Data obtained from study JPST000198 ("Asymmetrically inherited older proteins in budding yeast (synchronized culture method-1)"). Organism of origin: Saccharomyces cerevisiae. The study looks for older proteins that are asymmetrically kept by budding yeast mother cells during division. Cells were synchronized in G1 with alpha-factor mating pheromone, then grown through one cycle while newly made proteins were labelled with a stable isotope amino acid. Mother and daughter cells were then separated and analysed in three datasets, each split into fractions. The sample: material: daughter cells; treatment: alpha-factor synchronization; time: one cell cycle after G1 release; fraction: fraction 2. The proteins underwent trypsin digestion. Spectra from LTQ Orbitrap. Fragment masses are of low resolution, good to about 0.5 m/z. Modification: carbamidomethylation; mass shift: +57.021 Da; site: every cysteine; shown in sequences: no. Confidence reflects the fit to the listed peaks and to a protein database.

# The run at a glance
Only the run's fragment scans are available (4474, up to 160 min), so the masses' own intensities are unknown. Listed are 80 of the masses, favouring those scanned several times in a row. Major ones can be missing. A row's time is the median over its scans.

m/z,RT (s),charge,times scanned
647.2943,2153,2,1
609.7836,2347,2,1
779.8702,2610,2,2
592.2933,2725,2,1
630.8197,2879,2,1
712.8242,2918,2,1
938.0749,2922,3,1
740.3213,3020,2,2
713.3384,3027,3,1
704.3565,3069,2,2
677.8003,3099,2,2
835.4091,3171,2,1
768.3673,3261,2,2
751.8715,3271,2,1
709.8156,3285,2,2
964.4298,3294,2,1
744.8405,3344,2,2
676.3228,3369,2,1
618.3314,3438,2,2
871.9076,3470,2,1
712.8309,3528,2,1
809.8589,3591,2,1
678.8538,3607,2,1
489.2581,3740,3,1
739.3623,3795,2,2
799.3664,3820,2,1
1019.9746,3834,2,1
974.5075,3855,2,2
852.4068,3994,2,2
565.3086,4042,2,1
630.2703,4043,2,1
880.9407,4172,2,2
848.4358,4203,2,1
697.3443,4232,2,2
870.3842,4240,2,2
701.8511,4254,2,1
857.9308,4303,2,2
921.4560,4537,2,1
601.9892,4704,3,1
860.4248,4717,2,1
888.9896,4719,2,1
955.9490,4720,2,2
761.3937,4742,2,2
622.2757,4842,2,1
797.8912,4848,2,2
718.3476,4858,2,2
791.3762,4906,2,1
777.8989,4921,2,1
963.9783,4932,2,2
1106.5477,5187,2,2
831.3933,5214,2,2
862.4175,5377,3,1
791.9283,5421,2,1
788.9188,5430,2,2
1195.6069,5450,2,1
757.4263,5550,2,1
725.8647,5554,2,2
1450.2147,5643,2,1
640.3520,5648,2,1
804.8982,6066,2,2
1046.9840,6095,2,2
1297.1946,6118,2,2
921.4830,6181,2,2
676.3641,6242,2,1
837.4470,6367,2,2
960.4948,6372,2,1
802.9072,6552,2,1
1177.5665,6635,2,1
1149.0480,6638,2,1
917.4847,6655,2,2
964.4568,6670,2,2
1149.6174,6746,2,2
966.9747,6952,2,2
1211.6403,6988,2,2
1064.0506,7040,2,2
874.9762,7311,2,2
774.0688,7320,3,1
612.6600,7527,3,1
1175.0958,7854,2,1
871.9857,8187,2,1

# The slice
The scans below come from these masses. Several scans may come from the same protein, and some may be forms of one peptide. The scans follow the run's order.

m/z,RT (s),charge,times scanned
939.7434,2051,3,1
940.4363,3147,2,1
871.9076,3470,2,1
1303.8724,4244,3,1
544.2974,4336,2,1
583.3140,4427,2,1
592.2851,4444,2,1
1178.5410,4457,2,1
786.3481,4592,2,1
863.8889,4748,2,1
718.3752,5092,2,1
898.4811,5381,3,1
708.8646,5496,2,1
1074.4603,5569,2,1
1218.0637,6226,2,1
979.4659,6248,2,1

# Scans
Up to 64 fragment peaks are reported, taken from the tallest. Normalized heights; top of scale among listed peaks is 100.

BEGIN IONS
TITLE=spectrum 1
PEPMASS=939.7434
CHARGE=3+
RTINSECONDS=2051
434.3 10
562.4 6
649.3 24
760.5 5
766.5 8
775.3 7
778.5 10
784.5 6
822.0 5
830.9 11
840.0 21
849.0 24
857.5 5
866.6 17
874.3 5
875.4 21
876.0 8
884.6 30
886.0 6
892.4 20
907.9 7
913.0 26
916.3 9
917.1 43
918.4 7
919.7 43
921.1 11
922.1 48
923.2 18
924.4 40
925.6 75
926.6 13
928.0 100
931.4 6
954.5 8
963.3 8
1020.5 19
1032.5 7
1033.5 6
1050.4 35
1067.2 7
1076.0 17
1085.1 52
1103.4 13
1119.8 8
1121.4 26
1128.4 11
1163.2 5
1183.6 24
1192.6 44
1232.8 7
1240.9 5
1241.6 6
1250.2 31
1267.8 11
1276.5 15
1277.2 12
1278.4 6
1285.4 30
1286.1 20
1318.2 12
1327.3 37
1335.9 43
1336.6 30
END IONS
Marked peaks:
434.3 → y4
562.4 → y5 +Q
649.3 → y6 +S
778.5 → y7 +E
1050.4 → y10 +TGN
921.1 → y26+++
1278.4 → b12
784.5 → b15++ +STT
849.0 → b16++ +E
884.6 → b17++ +A
1085.1 → b21++
1128.4 → b22++ +S
1192.6 → b23++ +Q
1250.2 → b24++ +D
1285.4 → b25++ +A
1335.9 → b26++ +T
931.4 → y9-H2O
1032.5 → y10-H2O
1103.4 → y11-H2O
840.0 → b16-H2O++
1076.0 → b21-H2O++
1183.6 → b23-H2O++
1276.5 → b25-H2O++
1327.3 → b26-H2O++
892.4 → y8 or b9
954.5 → b19-H2O++ or y18-H2O++
1020.5 → b10 or b20++
1121.4 → y11 or y21++
Leading candidate: GSQTTTNDSKEESTTEATGNESQDATK
Confidence: 45%
Runners-up: SGQTTTNDSKEESTTEATGNESQDATK, 45%

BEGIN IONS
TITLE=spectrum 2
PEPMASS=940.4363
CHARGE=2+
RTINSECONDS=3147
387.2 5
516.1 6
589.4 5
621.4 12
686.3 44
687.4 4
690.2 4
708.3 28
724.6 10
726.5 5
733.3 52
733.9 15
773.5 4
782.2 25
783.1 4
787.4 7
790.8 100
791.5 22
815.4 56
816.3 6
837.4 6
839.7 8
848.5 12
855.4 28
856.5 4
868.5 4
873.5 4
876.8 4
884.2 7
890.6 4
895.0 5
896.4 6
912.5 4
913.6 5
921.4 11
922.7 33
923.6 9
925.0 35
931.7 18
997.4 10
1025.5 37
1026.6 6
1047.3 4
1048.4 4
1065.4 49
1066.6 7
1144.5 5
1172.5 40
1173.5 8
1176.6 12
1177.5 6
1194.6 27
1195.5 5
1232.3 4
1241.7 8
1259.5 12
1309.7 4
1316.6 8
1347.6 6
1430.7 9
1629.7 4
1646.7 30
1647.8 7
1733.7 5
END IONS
Marked peaks:
621.4 → y6
708.3 → y7 +S
855.4 → y8 +F
1065.4 → y10 +PI
1194.6 → y11 +E
1309.7 → y12 +D
733.3 → y13++ +R
790.8 → y14++ +D
848.5 → y15++ +D
686.3 → b6
815.4 → b7 +E
912.5 → b8 +P
1025.5 → b9 +I
1172.5 → b10 +F
1259.5 → b11 +S
1316.6 → b12 +G
1430.7 → b13 +N
1646.7 → b15 +SE
1733.7 → b16 +S
690.2 → y7-H2O
837.4 → y8-H2O
1048.4 → y10-NH3
1176.6 → y11-H2O
1241.7 → b11-H2O
1629.7 → b15-NH3
387.2 → a4
787.4 → a7
997.4 → a9
1144.5 → a10
931.7 → precursor-H2O++
687.4 → b6 isotope
816.3 → b7 isotope
856.5 → y8 isotope
1026.6 → b9 isotope
1066.6 → y10 isotope
1173.5 → b10 isotope
1195.5 → y11 isotope
1647.8 → b15 isotope
Leading candidate: IADDRDEPIFSGNSESK
Confidence: 99%
Runners-up: none

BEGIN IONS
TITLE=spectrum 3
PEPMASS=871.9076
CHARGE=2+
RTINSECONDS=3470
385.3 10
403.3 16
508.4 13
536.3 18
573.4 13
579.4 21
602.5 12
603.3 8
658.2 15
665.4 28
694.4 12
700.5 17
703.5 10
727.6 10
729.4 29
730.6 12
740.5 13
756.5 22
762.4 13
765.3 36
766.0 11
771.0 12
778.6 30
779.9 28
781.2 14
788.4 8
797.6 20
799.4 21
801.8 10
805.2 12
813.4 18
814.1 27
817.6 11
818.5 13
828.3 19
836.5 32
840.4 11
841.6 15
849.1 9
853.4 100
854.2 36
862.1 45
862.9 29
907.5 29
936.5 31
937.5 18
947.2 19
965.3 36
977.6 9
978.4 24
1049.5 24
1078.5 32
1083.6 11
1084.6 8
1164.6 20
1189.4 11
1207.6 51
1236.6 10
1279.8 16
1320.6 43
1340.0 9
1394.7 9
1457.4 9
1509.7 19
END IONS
Marked peaks:
579.4 → y5
694.4 → y6 +D
765.3 → y7 +A
965.3 → y9 +EA
1078.5 → y10 +L
1207.6 → y11 +E
1320.6 → y12 +L
729.4 → y13++ +H
779.9 → y14++ +T
536.3 → b5
665.4 → b6 +E
778.6 → b7 +L
907.5 → b8 +E
978.4 → b9 +A
1049.5 → b10 +A
1164.6 → b11 +D
1394.7 → b13 +DD
1509.7 → b14 +D
508.4 → a5
836.5 → y15++ or y8
Leading candidate: ALTHLELEAADDDDSK
Confidence: 99%
Runners-up: none

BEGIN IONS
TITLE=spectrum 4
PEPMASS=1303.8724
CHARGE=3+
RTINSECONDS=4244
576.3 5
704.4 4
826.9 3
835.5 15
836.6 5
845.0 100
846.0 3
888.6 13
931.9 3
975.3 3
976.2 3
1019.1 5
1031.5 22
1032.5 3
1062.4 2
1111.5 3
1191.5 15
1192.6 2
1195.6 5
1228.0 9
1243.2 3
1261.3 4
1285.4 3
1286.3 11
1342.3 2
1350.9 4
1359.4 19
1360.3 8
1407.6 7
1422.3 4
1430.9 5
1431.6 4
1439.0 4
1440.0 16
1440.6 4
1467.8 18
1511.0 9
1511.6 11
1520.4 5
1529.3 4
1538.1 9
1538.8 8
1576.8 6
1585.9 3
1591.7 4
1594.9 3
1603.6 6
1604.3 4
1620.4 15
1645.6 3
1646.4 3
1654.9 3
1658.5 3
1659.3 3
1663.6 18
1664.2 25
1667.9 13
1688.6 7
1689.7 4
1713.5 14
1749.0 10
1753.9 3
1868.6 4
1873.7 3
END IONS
Marked peaks:
576.3 → y5
835.5 → y7 +MQ
1031.5 → y9 +PV
1191.5 → y10 +C
1407.6 → y12 +SE
1591.7 → y14 +PS
1688.6 → y15 +P
845.0 → y15++
888.6 → y16++ +S
931.9 → y17++ +S
1019.1 → y19++ +SS
1062.4 → y20++ +S
1195.6 → y22++ +HE
1359.4 → y25++ +PVM
1439.0 → y26++ +C
1467.8 → y27++ +G
1511.0 → y28++ +S
1576.8 → y29++ +M
1620.4 → y30++ +S
1663.6 → y31++ +S
1713.5 → y32++ +V
1749.0 → y33++ +A
1228.0 → y36+++ +GGA
1873.7 → b19
1111.5 → b23++
1440.0 → b29++
1538.1 → b31++ +PV
1667.9 → b33++ +MQ
1753.9 → b35++ +GD
836.6 → y7 isotope
1032.5 → y9 isotope
1192.6 → y10 isotope
1689.7 → y15 isotope
Leading candidate: DIGGAAVSSMSGCPVMHESSSSSPPSSECPVMQGDNDR
Confidence: 99%
Runners-up: none

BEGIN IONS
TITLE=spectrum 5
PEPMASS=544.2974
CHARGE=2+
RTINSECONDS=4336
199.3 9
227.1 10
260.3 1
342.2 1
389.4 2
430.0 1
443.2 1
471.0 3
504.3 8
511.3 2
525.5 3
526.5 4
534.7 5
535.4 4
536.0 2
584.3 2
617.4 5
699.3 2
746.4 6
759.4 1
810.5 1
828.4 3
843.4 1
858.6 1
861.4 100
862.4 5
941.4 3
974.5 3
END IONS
Marked peaks:
260.3 → y2 +LK
504.3 → y4 +DE
617.4 → y5 +L
746.4 → y6 +E
861.4 → y7 +D
974.5 → y8 +I
227.1 → b2 +LI
342.2 → b3 +D
584.3 → b5 +EL
699.3 → b6 +D
828.4 → b7 +E
941.4 → b8 +L
199.3 → a2
535.4 → precursor-H2O++
862.4 → y7 isotope
Leading candidate: LIDELDELK
Confidence: 99%
Runners-up: none

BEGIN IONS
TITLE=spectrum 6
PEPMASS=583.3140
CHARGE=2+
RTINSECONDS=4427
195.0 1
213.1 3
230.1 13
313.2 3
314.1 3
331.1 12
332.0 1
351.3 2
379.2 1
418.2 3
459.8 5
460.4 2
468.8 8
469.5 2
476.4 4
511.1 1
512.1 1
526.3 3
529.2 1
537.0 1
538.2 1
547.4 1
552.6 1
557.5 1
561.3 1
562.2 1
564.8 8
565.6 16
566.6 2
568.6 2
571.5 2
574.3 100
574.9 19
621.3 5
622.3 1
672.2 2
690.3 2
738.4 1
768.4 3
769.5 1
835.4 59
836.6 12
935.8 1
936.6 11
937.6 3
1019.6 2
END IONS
Marked peaks:
476.4 → y4
835.4 → y7 +PFD
418.2 → y7++
936.6 → y8 +T
468.8 → y8++
526.3 → y9++ +D
230.1 → b2 +ND
331.1 → b3 +T
690.3 → b6 +PFD
459.8 → y8-H2O++
213.1 → b2-NH3
313.2 → b3-H2O
314.1 → b3-NH3
574.3 → precursor-H2O++
836.6 → y7 isotope
937.6 → y8 isotope
Leading candidate: NDTPFDPILK(+6)
Confidence: 99%
Runners-up: none

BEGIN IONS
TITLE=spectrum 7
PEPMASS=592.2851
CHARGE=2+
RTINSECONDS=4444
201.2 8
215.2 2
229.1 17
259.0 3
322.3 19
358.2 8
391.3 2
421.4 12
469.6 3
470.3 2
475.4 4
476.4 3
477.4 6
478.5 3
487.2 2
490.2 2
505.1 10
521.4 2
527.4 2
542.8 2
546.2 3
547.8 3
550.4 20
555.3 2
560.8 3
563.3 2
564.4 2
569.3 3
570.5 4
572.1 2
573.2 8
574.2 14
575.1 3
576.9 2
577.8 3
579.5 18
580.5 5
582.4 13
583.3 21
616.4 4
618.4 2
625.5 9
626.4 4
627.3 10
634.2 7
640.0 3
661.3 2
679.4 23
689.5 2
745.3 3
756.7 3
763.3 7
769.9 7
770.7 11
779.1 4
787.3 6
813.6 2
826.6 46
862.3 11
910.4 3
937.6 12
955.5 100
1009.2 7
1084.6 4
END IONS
Marked peaks:
322.3 → y2 +FR
421.4 → y3 +V
550.4 → y4 +E
679.4 → y5 +E
826.6 → y6 +F
955.5 → y7 +E
1084.6 → y8 +E
229.1 → b2 +VE
358.2 → b3 +E
505.1 → b4 +F
634.2 → b5 +E
763.3 → b6 +E
862.3 → b7 +V
661.3 → y5-H2O
937.6 → y7-H2O
487.2 → b4-H2O
745.3 → b6-H2O
201.2 → a2
583.3 → precursor-H2O++
Leading candidate: VEEFEEVFR
Confidence: 99%
Runners-up: none

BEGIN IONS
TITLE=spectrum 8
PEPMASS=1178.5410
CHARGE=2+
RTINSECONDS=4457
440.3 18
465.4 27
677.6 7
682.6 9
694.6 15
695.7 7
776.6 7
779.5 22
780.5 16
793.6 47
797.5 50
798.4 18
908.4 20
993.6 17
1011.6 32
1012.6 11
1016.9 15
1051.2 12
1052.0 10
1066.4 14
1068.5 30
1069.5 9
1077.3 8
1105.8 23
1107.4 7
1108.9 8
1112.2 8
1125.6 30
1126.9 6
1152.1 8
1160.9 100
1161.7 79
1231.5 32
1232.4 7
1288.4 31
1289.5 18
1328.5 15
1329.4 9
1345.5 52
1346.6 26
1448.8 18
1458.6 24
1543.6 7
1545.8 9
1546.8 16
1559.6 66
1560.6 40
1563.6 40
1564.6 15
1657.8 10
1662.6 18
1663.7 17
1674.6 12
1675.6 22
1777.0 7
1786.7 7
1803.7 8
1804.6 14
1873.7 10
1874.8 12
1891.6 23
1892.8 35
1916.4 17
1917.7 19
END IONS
Marked peaks:
465.4 → y4
793.6 → y7 +VND
908.4 → y8 +D
1068.5 → y9 +C
1231.5 → y10 +Y
1345.5 → y11 +N
1458.6 → y12 +I
1559.6 → y13 +T
1674.6 → y14 +D
1803.7 → y15 +E
440.3 → b4
682.6 → b6 +IE
797.5 → b7 +D
1011.6 → b9 +TI
1125.6 → b10 +N
1288.4 → b11 +Y
1448.8 → b12 +C
1563.6 → b13 +D
1662.6 → b14 +V
1777.0 → b15 +N
1891.6 → b16 +D
776.6 → y7-NH3
1328.5 → y11-NH3
1786.7 → y15-NH3
779.5 → b7-H2O
993.6 → b9-H2O
1107.4 → b10-H2O
1545.8 → b13-H2O
1546.8 → b13-NH3
1873.7 → b16-H2O
798.4 → b7 isotope
1012.6 → b9 isotope
1069.5 → y9 isotope
1232.4 → y10 isotope
1289.5 → b11 isotope
1329.4 → y11-NH3 isotope
1346.6 → y11 isotope
1560.6 → y13 isotope
1564.6 → b13 isotope
1663.7 → b14 isotope
Leading candidate: KPVDIEDTINYCDVNDFNGK
Confidence: 99%
Runners-up: none

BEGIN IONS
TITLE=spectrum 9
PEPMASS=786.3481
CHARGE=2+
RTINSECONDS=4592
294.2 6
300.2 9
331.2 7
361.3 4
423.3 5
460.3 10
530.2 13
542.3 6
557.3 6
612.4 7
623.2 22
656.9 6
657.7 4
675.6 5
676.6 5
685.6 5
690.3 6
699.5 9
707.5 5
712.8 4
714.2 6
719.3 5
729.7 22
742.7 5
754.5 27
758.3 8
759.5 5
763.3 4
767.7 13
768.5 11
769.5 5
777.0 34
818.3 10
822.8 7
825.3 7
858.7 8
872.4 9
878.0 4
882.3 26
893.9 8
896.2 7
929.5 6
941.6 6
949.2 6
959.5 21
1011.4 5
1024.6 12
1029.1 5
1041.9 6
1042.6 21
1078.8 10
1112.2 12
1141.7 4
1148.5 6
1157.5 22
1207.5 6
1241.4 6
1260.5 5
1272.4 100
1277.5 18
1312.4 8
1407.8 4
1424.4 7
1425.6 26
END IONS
Marked peaks:
331.2 → y3 +AIK
460.3 → y4 +E
623.2 → y5 +Y
754.5 → y6 +M
825.3 → y7 +A
882.3 → y8 +G
1042.6 → y9 +C
1157.5 → y10 +D
1272.4 → y11 +D
729.7 → y12++ +W
300.2 → b2 +IW
530.2 → b4 +DD
690.3 → b5 +C
818.3 → b7 +GA
949.2 → b8 +M
1112.2 → b9 +Y
1241.4 → b10 +E
1312.4 → b11 +A
1425.6 → b12 +I
719.3 → a6
777.0 → precursor-H2O++
Leading candidate: IWDDCGAMYEAIK
Confidence: 99%
Runners-up: none

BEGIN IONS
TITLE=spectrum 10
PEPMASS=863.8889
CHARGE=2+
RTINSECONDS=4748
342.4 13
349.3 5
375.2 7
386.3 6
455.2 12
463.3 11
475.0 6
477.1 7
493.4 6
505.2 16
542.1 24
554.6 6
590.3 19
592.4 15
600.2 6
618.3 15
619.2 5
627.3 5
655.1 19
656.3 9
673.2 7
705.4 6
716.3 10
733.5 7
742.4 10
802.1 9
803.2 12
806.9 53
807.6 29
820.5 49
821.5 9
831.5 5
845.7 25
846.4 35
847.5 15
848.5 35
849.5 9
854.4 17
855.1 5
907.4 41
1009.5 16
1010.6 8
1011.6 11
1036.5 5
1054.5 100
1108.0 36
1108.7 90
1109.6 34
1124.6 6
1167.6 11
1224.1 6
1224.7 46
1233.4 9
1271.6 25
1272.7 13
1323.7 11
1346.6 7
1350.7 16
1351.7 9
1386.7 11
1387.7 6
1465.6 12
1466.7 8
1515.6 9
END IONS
Marked peaks:
349.3 → y3 +SSR
463.3 → y4 +N
592.4 → y5 +E
705.4 → y6 +I
820.5 → y7 +D
907.4 → y8 +S
1054.5 → y9 +F
1167.6 → y10 +I
1224.7 → y11 +G
1323.7 → y12 +V
742.4 → y13++ +C
1465.6 → b13
1036.5 → y9-H2O
386.3 → b3-H2O
656.3 → b6-NH3
1350.7 → a12
855.1 → precursor-H2O++
821.5 → y7 isotope
Leading candidate: ENCVGIFSDIENSSR
Confidence: 99%
Runners-up: none

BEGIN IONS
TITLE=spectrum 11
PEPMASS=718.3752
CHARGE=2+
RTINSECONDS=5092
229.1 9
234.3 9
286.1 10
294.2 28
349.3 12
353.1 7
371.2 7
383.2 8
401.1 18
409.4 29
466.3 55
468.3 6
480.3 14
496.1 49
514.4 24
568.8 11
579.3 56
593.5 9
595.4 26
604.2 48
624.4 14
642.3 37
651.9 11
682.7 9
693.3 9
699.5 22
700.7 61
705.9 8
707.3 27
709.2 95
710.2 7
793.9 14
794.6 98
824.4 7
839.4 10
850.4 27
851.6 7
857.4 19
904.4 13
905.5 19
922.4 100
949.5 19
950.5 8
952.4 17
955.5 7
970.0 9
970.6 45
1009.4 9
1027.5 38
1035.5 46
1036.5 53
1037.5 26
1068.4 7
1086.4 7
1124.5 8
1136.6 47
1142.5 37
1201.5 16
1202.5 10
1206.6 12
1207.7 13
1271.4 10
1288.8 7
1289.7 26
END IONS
Marked peaks:
294.2 → y2 +FK
409.4 → y3 +D
466.3 → y4 +G
579.3 → y5 +I
707.3 → y6 +Q
794.6 → y7 +S
922.4 → y8 +Q
1035.5 → y9 +L
1136.6 → y10 +T
568.8 → y10++
1207.7 → y11 +A
604.2 → y11++
229.1 → b2 +DL
401.1 → b4 +AT
514.4 → b5 +L
642.3 → b6 +Q
857.4 → b8 +SQ
970.6 → b9 +I
1027.5 → b10 +G
1142.5 → b11 +D
1289.7 → b12 +F
904.4 → y8-H2O
905.5 → y8-NH3
383.2 → b4-H2O
496.1 → b5-H2O
624.4 → b6-H2O
839.4 → b8-H2O
952.4 → b9-H2O
1009.4 → b10-H2O
1124.5 → b11-H2O
709.2 → precursor-H2O++
Leading candidate: DLATLQSQIGDFK
Confidence: 99%
Runners-up: none

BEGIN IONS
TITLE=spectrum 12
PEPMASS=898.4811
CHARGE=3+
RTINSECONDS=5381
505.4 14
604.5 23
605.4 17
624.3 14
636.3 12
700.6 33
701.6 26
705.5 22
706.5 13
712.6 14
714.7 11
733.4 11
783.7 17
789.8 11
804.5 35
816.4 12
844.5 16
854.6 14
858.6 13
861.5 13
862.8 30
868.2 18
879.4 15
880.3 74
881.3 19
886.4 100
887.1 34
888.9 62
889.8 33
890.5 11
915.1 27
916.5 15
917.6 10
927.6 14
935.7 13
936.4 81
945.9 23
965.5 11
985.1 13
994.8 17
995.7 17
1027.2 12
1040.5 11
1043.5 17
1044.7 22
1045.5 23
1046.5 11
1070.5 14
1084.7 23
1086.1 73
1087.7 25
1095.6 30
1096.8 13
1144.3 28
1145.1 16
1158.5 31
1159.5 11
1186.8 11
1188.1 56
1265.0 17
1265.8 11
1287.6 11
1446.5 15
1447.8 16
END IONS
Marked peaks: nothing assigned
Leading candidate: unidentified

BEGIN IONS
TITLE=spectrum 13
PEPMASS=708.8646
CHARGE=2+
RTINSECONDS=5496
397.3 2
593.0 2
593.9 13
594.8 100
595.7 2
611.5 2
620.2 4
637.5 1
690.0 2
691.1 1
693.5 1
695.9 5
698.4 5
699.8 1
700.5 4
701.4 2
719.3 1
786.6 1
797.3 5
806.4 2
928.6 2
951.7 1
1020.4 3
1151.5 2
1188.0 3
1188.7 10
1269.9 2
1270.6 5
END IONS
Marked peaks:
397.3 → y3 +MLK(+6)
611.5 → y5 +DV
698.4 → y6 +S
797.3 → y7 +V
928.6 → y8 +M
1188.7 → y10 +PY
594.8 → y10++
620.2 → b5
719.3 → b6 +V
806.4 → b7 +S
1020.4 → b9 +DV
1151.5 → b10 +M
Leading candidate: DIPYMVSDVMLK(+6)
Confidence: 99%
Runners-up: none

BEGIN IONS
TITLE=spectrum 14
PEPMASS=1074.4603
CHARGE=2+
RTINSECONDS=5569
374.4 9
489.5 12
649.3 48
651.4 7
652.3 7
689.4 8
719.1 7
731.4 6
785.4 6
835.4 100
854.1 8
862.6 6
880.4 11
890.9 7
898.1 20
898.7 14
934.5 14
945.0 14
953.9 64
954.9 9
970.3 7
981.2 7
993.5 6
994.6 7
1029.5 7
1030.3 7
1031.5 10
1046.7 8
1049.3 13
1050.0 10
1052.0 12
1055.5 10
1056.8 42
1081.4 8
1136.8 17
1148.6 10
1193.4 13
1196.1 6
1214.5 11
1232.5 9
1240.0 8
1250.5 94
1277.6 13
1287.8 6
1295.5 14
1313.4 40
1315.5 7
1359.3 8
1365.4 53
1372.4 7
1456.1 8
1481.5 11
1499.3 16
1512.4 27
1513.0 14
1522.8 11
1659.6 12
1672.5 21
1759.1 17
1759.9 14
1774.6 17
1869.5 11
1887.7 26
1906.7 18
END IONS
Marked peaks:
374.4 → y4
649.3 → y6 +CD
835.4 → y7 +W
934.5 → y8 +V
1049.3 → y9 +D
1193.4 → y11 +GS
1250.5 → y12 +G
1365.4 → y13 +D
1512.4 → y14 +F
1672.5 → y15 +C
1906.7 → y17 +FS
953.9 → y17++
898.1 → b7
1214.5 → b11
1313.4 → b12 +V
1659.6 → b14 +WC
1774.6 → b15 +D
1887.7 → b16 +I
1232.5 → y12-H2O
945.0 → y17-H2O++
994.6 → b9-H2O
1081.4 → b10-H2O
1295.5 → b12-H2O
1481.5 → b13-H2O
880.4 → b7-H2O or y16++
Leading candidate: IQFSCFDGGSDVWCDIGGK
Confidence: 99%
Runners-up: none

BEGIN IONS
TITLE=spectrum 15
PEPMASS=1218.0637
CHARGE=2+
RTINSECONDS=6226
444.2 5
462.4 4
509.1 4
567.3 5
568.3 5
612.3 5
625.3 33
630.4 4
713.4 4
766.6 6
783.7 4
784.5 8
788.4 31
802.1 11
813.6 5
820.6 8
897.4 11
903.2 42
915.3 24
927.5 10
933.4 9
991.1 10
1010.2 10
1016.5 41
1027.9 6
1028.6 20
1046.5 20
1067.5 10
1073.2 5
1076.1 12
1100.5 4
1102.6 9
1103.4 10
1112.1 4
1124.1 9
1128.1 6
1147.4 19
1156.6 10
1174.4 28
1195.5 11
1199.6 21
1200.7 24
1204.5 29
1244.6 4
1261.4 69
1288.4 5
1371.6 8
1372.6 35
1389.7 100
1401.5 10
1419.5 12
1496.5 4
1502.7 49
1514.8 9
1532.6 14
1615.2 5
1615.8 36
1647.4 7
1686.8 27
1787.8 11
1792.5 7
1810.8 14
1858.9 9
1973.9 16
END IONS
Marked peaks:
625.3 → y5
788.4 → y6 +Y
903.2 → y7 +D
1016.5 → y8 +L
1147.4 → y9 +M
1204.5 → y10 +G
1261.4 → y11 +G
1389.7 → y12 +Q
1502.7 → y13 +I
1615.8 → y14 +L
1686.8 → y15 +A
1787.8 → y16 +T
1858.9 → y17 +A
1067.5 → y19++ +CD
1124.1 → y20++ +I
820.6 → b8
933.4 → b9 +L
1046.5 → b10 +I
1174.4 → b11 +Q
1288.4 → b13 +GG
1419.5 → b14 +M
1532.6 → b15 +L
1810.8 → b17 +DY
1244.6 → y11-NH3
1371.6 → y12-H2O
1372.6 → y12-NH3
630.4 → b6-H2O
802.1 → b8-H2O
915.3 → b9-H2O
1028.6 → b10-H2O
1156.6 → b11-H2O
1401.5 → b14-H2O
1514.8 → b15-H2O
1973.9 → y18 or b18
Leading candidate: TSICDATALIQGGMLDYYEGTR
Confidence: 99%
Runners-up: none

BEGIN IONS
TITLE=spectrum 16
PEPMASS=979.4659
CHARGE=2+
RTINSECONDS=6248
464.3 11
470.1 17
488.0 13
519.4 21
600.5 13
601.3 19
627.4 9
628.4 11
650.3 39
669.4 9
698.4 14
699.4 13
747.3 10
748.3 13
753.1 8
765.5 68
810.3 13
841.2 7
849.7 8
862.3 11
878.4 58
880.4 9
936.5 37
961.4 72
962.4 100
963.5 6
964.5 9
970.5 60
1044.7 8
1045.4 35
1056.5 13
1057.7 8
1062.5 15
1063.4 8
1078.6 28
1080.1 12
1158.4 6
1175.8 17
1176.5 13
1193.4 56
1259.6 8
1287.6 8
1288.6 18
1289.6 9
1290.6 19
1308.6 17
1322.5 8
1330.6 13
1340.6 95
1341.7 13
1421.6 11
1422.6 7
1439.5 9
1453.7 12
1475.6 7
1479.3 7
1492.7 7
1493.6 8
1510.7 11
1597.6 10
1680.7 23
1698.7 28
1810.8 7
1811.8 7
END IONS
Marked peaks:
519.4 → y5
650.3 → y6 +M
878.4 → y8 +ID
1078.6 → y10 +TV
1193.4 → y11 +D
1340.6 → y12 +F
1453.7 → y13 +I
1510.7 → y14 +G
1597.6 → y15 +S
880.4 → b8
1308.6 → b12
1439.5 → b13 +M
1492.7 → y14-H2O
488.0 → b5-NH3
601.3 → b6-NH3
862.3 → b8-H2O
964.5 → b9-NH3
1062.5 → b10-H2O
1290.6 → b12-H2O
1421.6 → b13-H2O
747.3 → b7-H2O or y7-H2O
748.3 → b7-NH3 or y7-NH3
765.5 → y7 or b7
1176.5 → b11-NH3 or y11-NH3
1680.7 → b16-H2O or y16-H2O
1698.7 → b16 or y16
970.5 → precursor-H2O++
1341.7 → y12 isotope
Leading candidate: QMTSGIFDTVIDMGSDIK
Confidence: 99%
Runners-up: none

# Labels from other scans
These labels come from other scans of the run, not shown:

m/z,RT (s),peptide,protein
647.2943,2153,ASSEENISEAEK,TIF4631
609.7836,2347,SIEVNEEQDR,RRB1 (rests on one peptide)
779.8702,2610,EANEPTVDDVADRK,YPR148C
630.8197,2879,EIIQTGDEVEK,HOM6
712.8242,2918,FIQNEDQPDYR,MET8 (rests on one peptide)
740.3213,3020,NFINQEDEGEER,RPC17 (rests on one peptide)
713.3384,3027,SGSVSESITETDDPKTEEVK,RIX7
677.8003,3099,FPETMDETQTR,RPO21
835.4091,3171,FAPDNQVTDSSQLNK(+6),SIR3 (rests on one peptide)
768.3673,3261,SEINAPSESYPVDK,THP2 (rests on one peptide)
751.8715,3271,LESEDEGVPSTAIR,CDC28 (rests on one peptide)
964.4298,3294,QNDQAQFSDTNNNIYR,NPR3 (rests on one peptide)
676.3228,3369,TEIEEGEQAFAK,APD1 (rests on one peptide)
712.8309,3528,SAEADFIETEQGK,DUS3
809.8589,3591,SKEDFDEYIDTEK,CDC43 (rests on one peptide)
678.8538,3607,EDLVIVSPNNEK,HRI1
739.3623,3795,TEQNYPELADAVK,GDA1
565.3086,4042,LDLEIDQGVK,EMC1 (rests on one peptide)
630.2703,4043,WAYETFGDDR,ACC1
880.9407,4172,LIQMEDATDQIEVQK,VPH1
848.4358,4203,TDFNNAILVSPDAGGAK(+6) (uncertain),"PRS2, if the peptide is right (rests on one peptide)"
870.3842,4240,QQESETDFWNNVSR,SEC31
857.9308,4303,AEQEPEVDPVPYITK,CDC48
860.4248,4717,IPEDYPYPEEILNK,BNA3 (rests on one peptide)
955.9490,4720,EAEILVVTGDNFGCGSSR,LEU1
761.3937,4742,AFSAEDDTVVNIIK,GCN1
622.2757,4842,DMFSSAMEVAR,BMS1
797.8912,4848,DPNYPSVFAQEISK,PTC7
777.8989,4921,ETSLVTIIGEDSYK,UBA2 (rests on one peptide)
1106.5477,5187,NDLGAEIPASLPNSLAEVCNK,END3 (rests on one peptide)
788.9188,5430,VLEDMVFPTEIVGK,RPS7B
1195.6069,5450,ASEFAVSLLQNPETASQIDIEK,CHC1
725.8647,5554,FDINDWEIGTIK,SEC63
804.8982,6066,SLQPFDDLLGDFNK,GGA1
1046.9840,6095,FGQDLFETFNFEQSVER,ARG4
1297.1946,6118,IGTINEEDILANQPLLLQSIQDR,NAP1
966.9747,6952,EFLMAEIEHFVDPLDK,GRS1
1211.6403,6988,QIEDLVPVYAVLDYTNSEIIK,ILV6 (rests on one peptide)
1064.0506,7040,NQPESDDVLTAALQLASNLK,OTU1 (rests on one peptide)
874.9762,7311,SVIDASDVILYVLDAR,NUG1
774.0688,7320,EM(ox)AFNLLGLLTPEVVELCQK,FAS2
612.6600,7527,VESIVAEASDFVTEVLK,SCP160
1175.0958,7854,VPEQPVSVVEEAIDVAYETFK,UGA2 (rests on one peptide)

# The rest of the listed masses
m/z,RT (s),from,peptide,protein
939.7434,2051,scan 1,GSQTTTNDSKEESTTEATGNESQDATK (only a guess),-
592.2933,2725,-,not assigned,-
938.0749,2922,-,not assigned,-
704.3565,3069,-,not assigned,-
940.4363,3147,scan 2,IADDRDEPIFSGNSESK,MCX1
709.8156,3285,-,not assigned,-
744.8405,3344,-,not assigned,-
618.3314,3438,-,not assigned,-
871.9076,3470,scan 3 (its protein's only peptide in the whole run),ALTHLELEAADDDDSK,DPH2 (rests on one peptide)
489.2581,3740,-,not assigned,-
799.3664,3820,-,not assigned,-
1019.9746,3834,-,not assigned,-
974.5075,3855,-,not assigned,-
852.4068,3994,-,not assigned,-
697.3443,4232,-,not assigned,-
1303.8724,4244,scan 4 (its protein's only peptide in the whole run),DIGGAAVSSMSGCPVMHESSSSSPPSSECPVMQGDNDR,CYC3 (rests on one peptide)
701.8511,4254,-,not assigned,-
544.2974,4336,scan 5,LIDELDELK,KEL1
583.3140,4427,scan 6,NDTPFDPILK(+6),NAT1
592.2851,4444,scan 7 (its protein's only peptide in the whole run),VEEFEEVFR,RCM1 (rests on one peptide)
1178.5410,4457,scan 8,KPVDIEDTINYCDVNDFNGK,ERO1
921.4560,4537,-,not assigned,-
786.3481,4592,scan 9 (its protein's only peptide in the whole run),IWDDCGAMYEAIK,YPL245W (rests on one peptide)
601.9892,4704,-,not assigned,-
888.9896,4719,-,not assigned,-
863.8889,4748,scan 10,ENCVGIFSDIENSSR,UTP4
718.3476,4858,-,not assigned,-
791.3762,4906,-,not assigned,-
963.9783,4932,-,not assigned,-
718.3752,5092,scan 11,DLATLQSQIGDFK,NAT1
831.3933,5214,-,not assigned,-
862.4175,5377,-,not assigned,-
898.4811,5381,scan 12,not assigned,-
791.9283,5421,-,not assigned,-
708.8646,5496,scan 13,DIPYMVSDVMLK(+6),YMR027W
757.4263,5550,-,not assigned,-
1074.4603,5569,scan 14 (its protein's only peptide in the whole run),IQFSCFDGGSDVWCDIGGK,ISN1 (rests on one peptide)
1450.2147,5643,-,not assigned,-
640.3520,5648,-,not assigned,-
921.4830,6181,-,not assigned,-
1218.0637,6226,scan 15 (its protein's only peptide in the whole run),TSICDATALIQGGMLDYYEGTR,DFG5 (rests on one peptide)
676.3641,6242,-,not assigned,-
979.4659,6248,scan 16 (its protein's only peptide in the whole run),QMTSGIFDTVIDMGSDIK,GPA2 (rests on one peptide)
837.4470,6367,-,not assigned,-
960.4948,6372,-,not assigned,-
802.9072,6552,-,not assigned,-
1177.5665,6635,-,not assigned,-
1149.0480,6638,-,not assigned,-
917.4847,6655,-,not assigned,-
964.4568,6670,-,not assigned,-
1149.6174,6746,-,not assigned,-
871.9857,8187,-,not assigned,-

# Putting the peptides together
- Scans 6 and 11: 2 peptides of N-terminal acetyltransferase A complex subunit NAT1 (NAT1, P12945). These scans cover residues 130-142 and 761-770 of its 854 residues.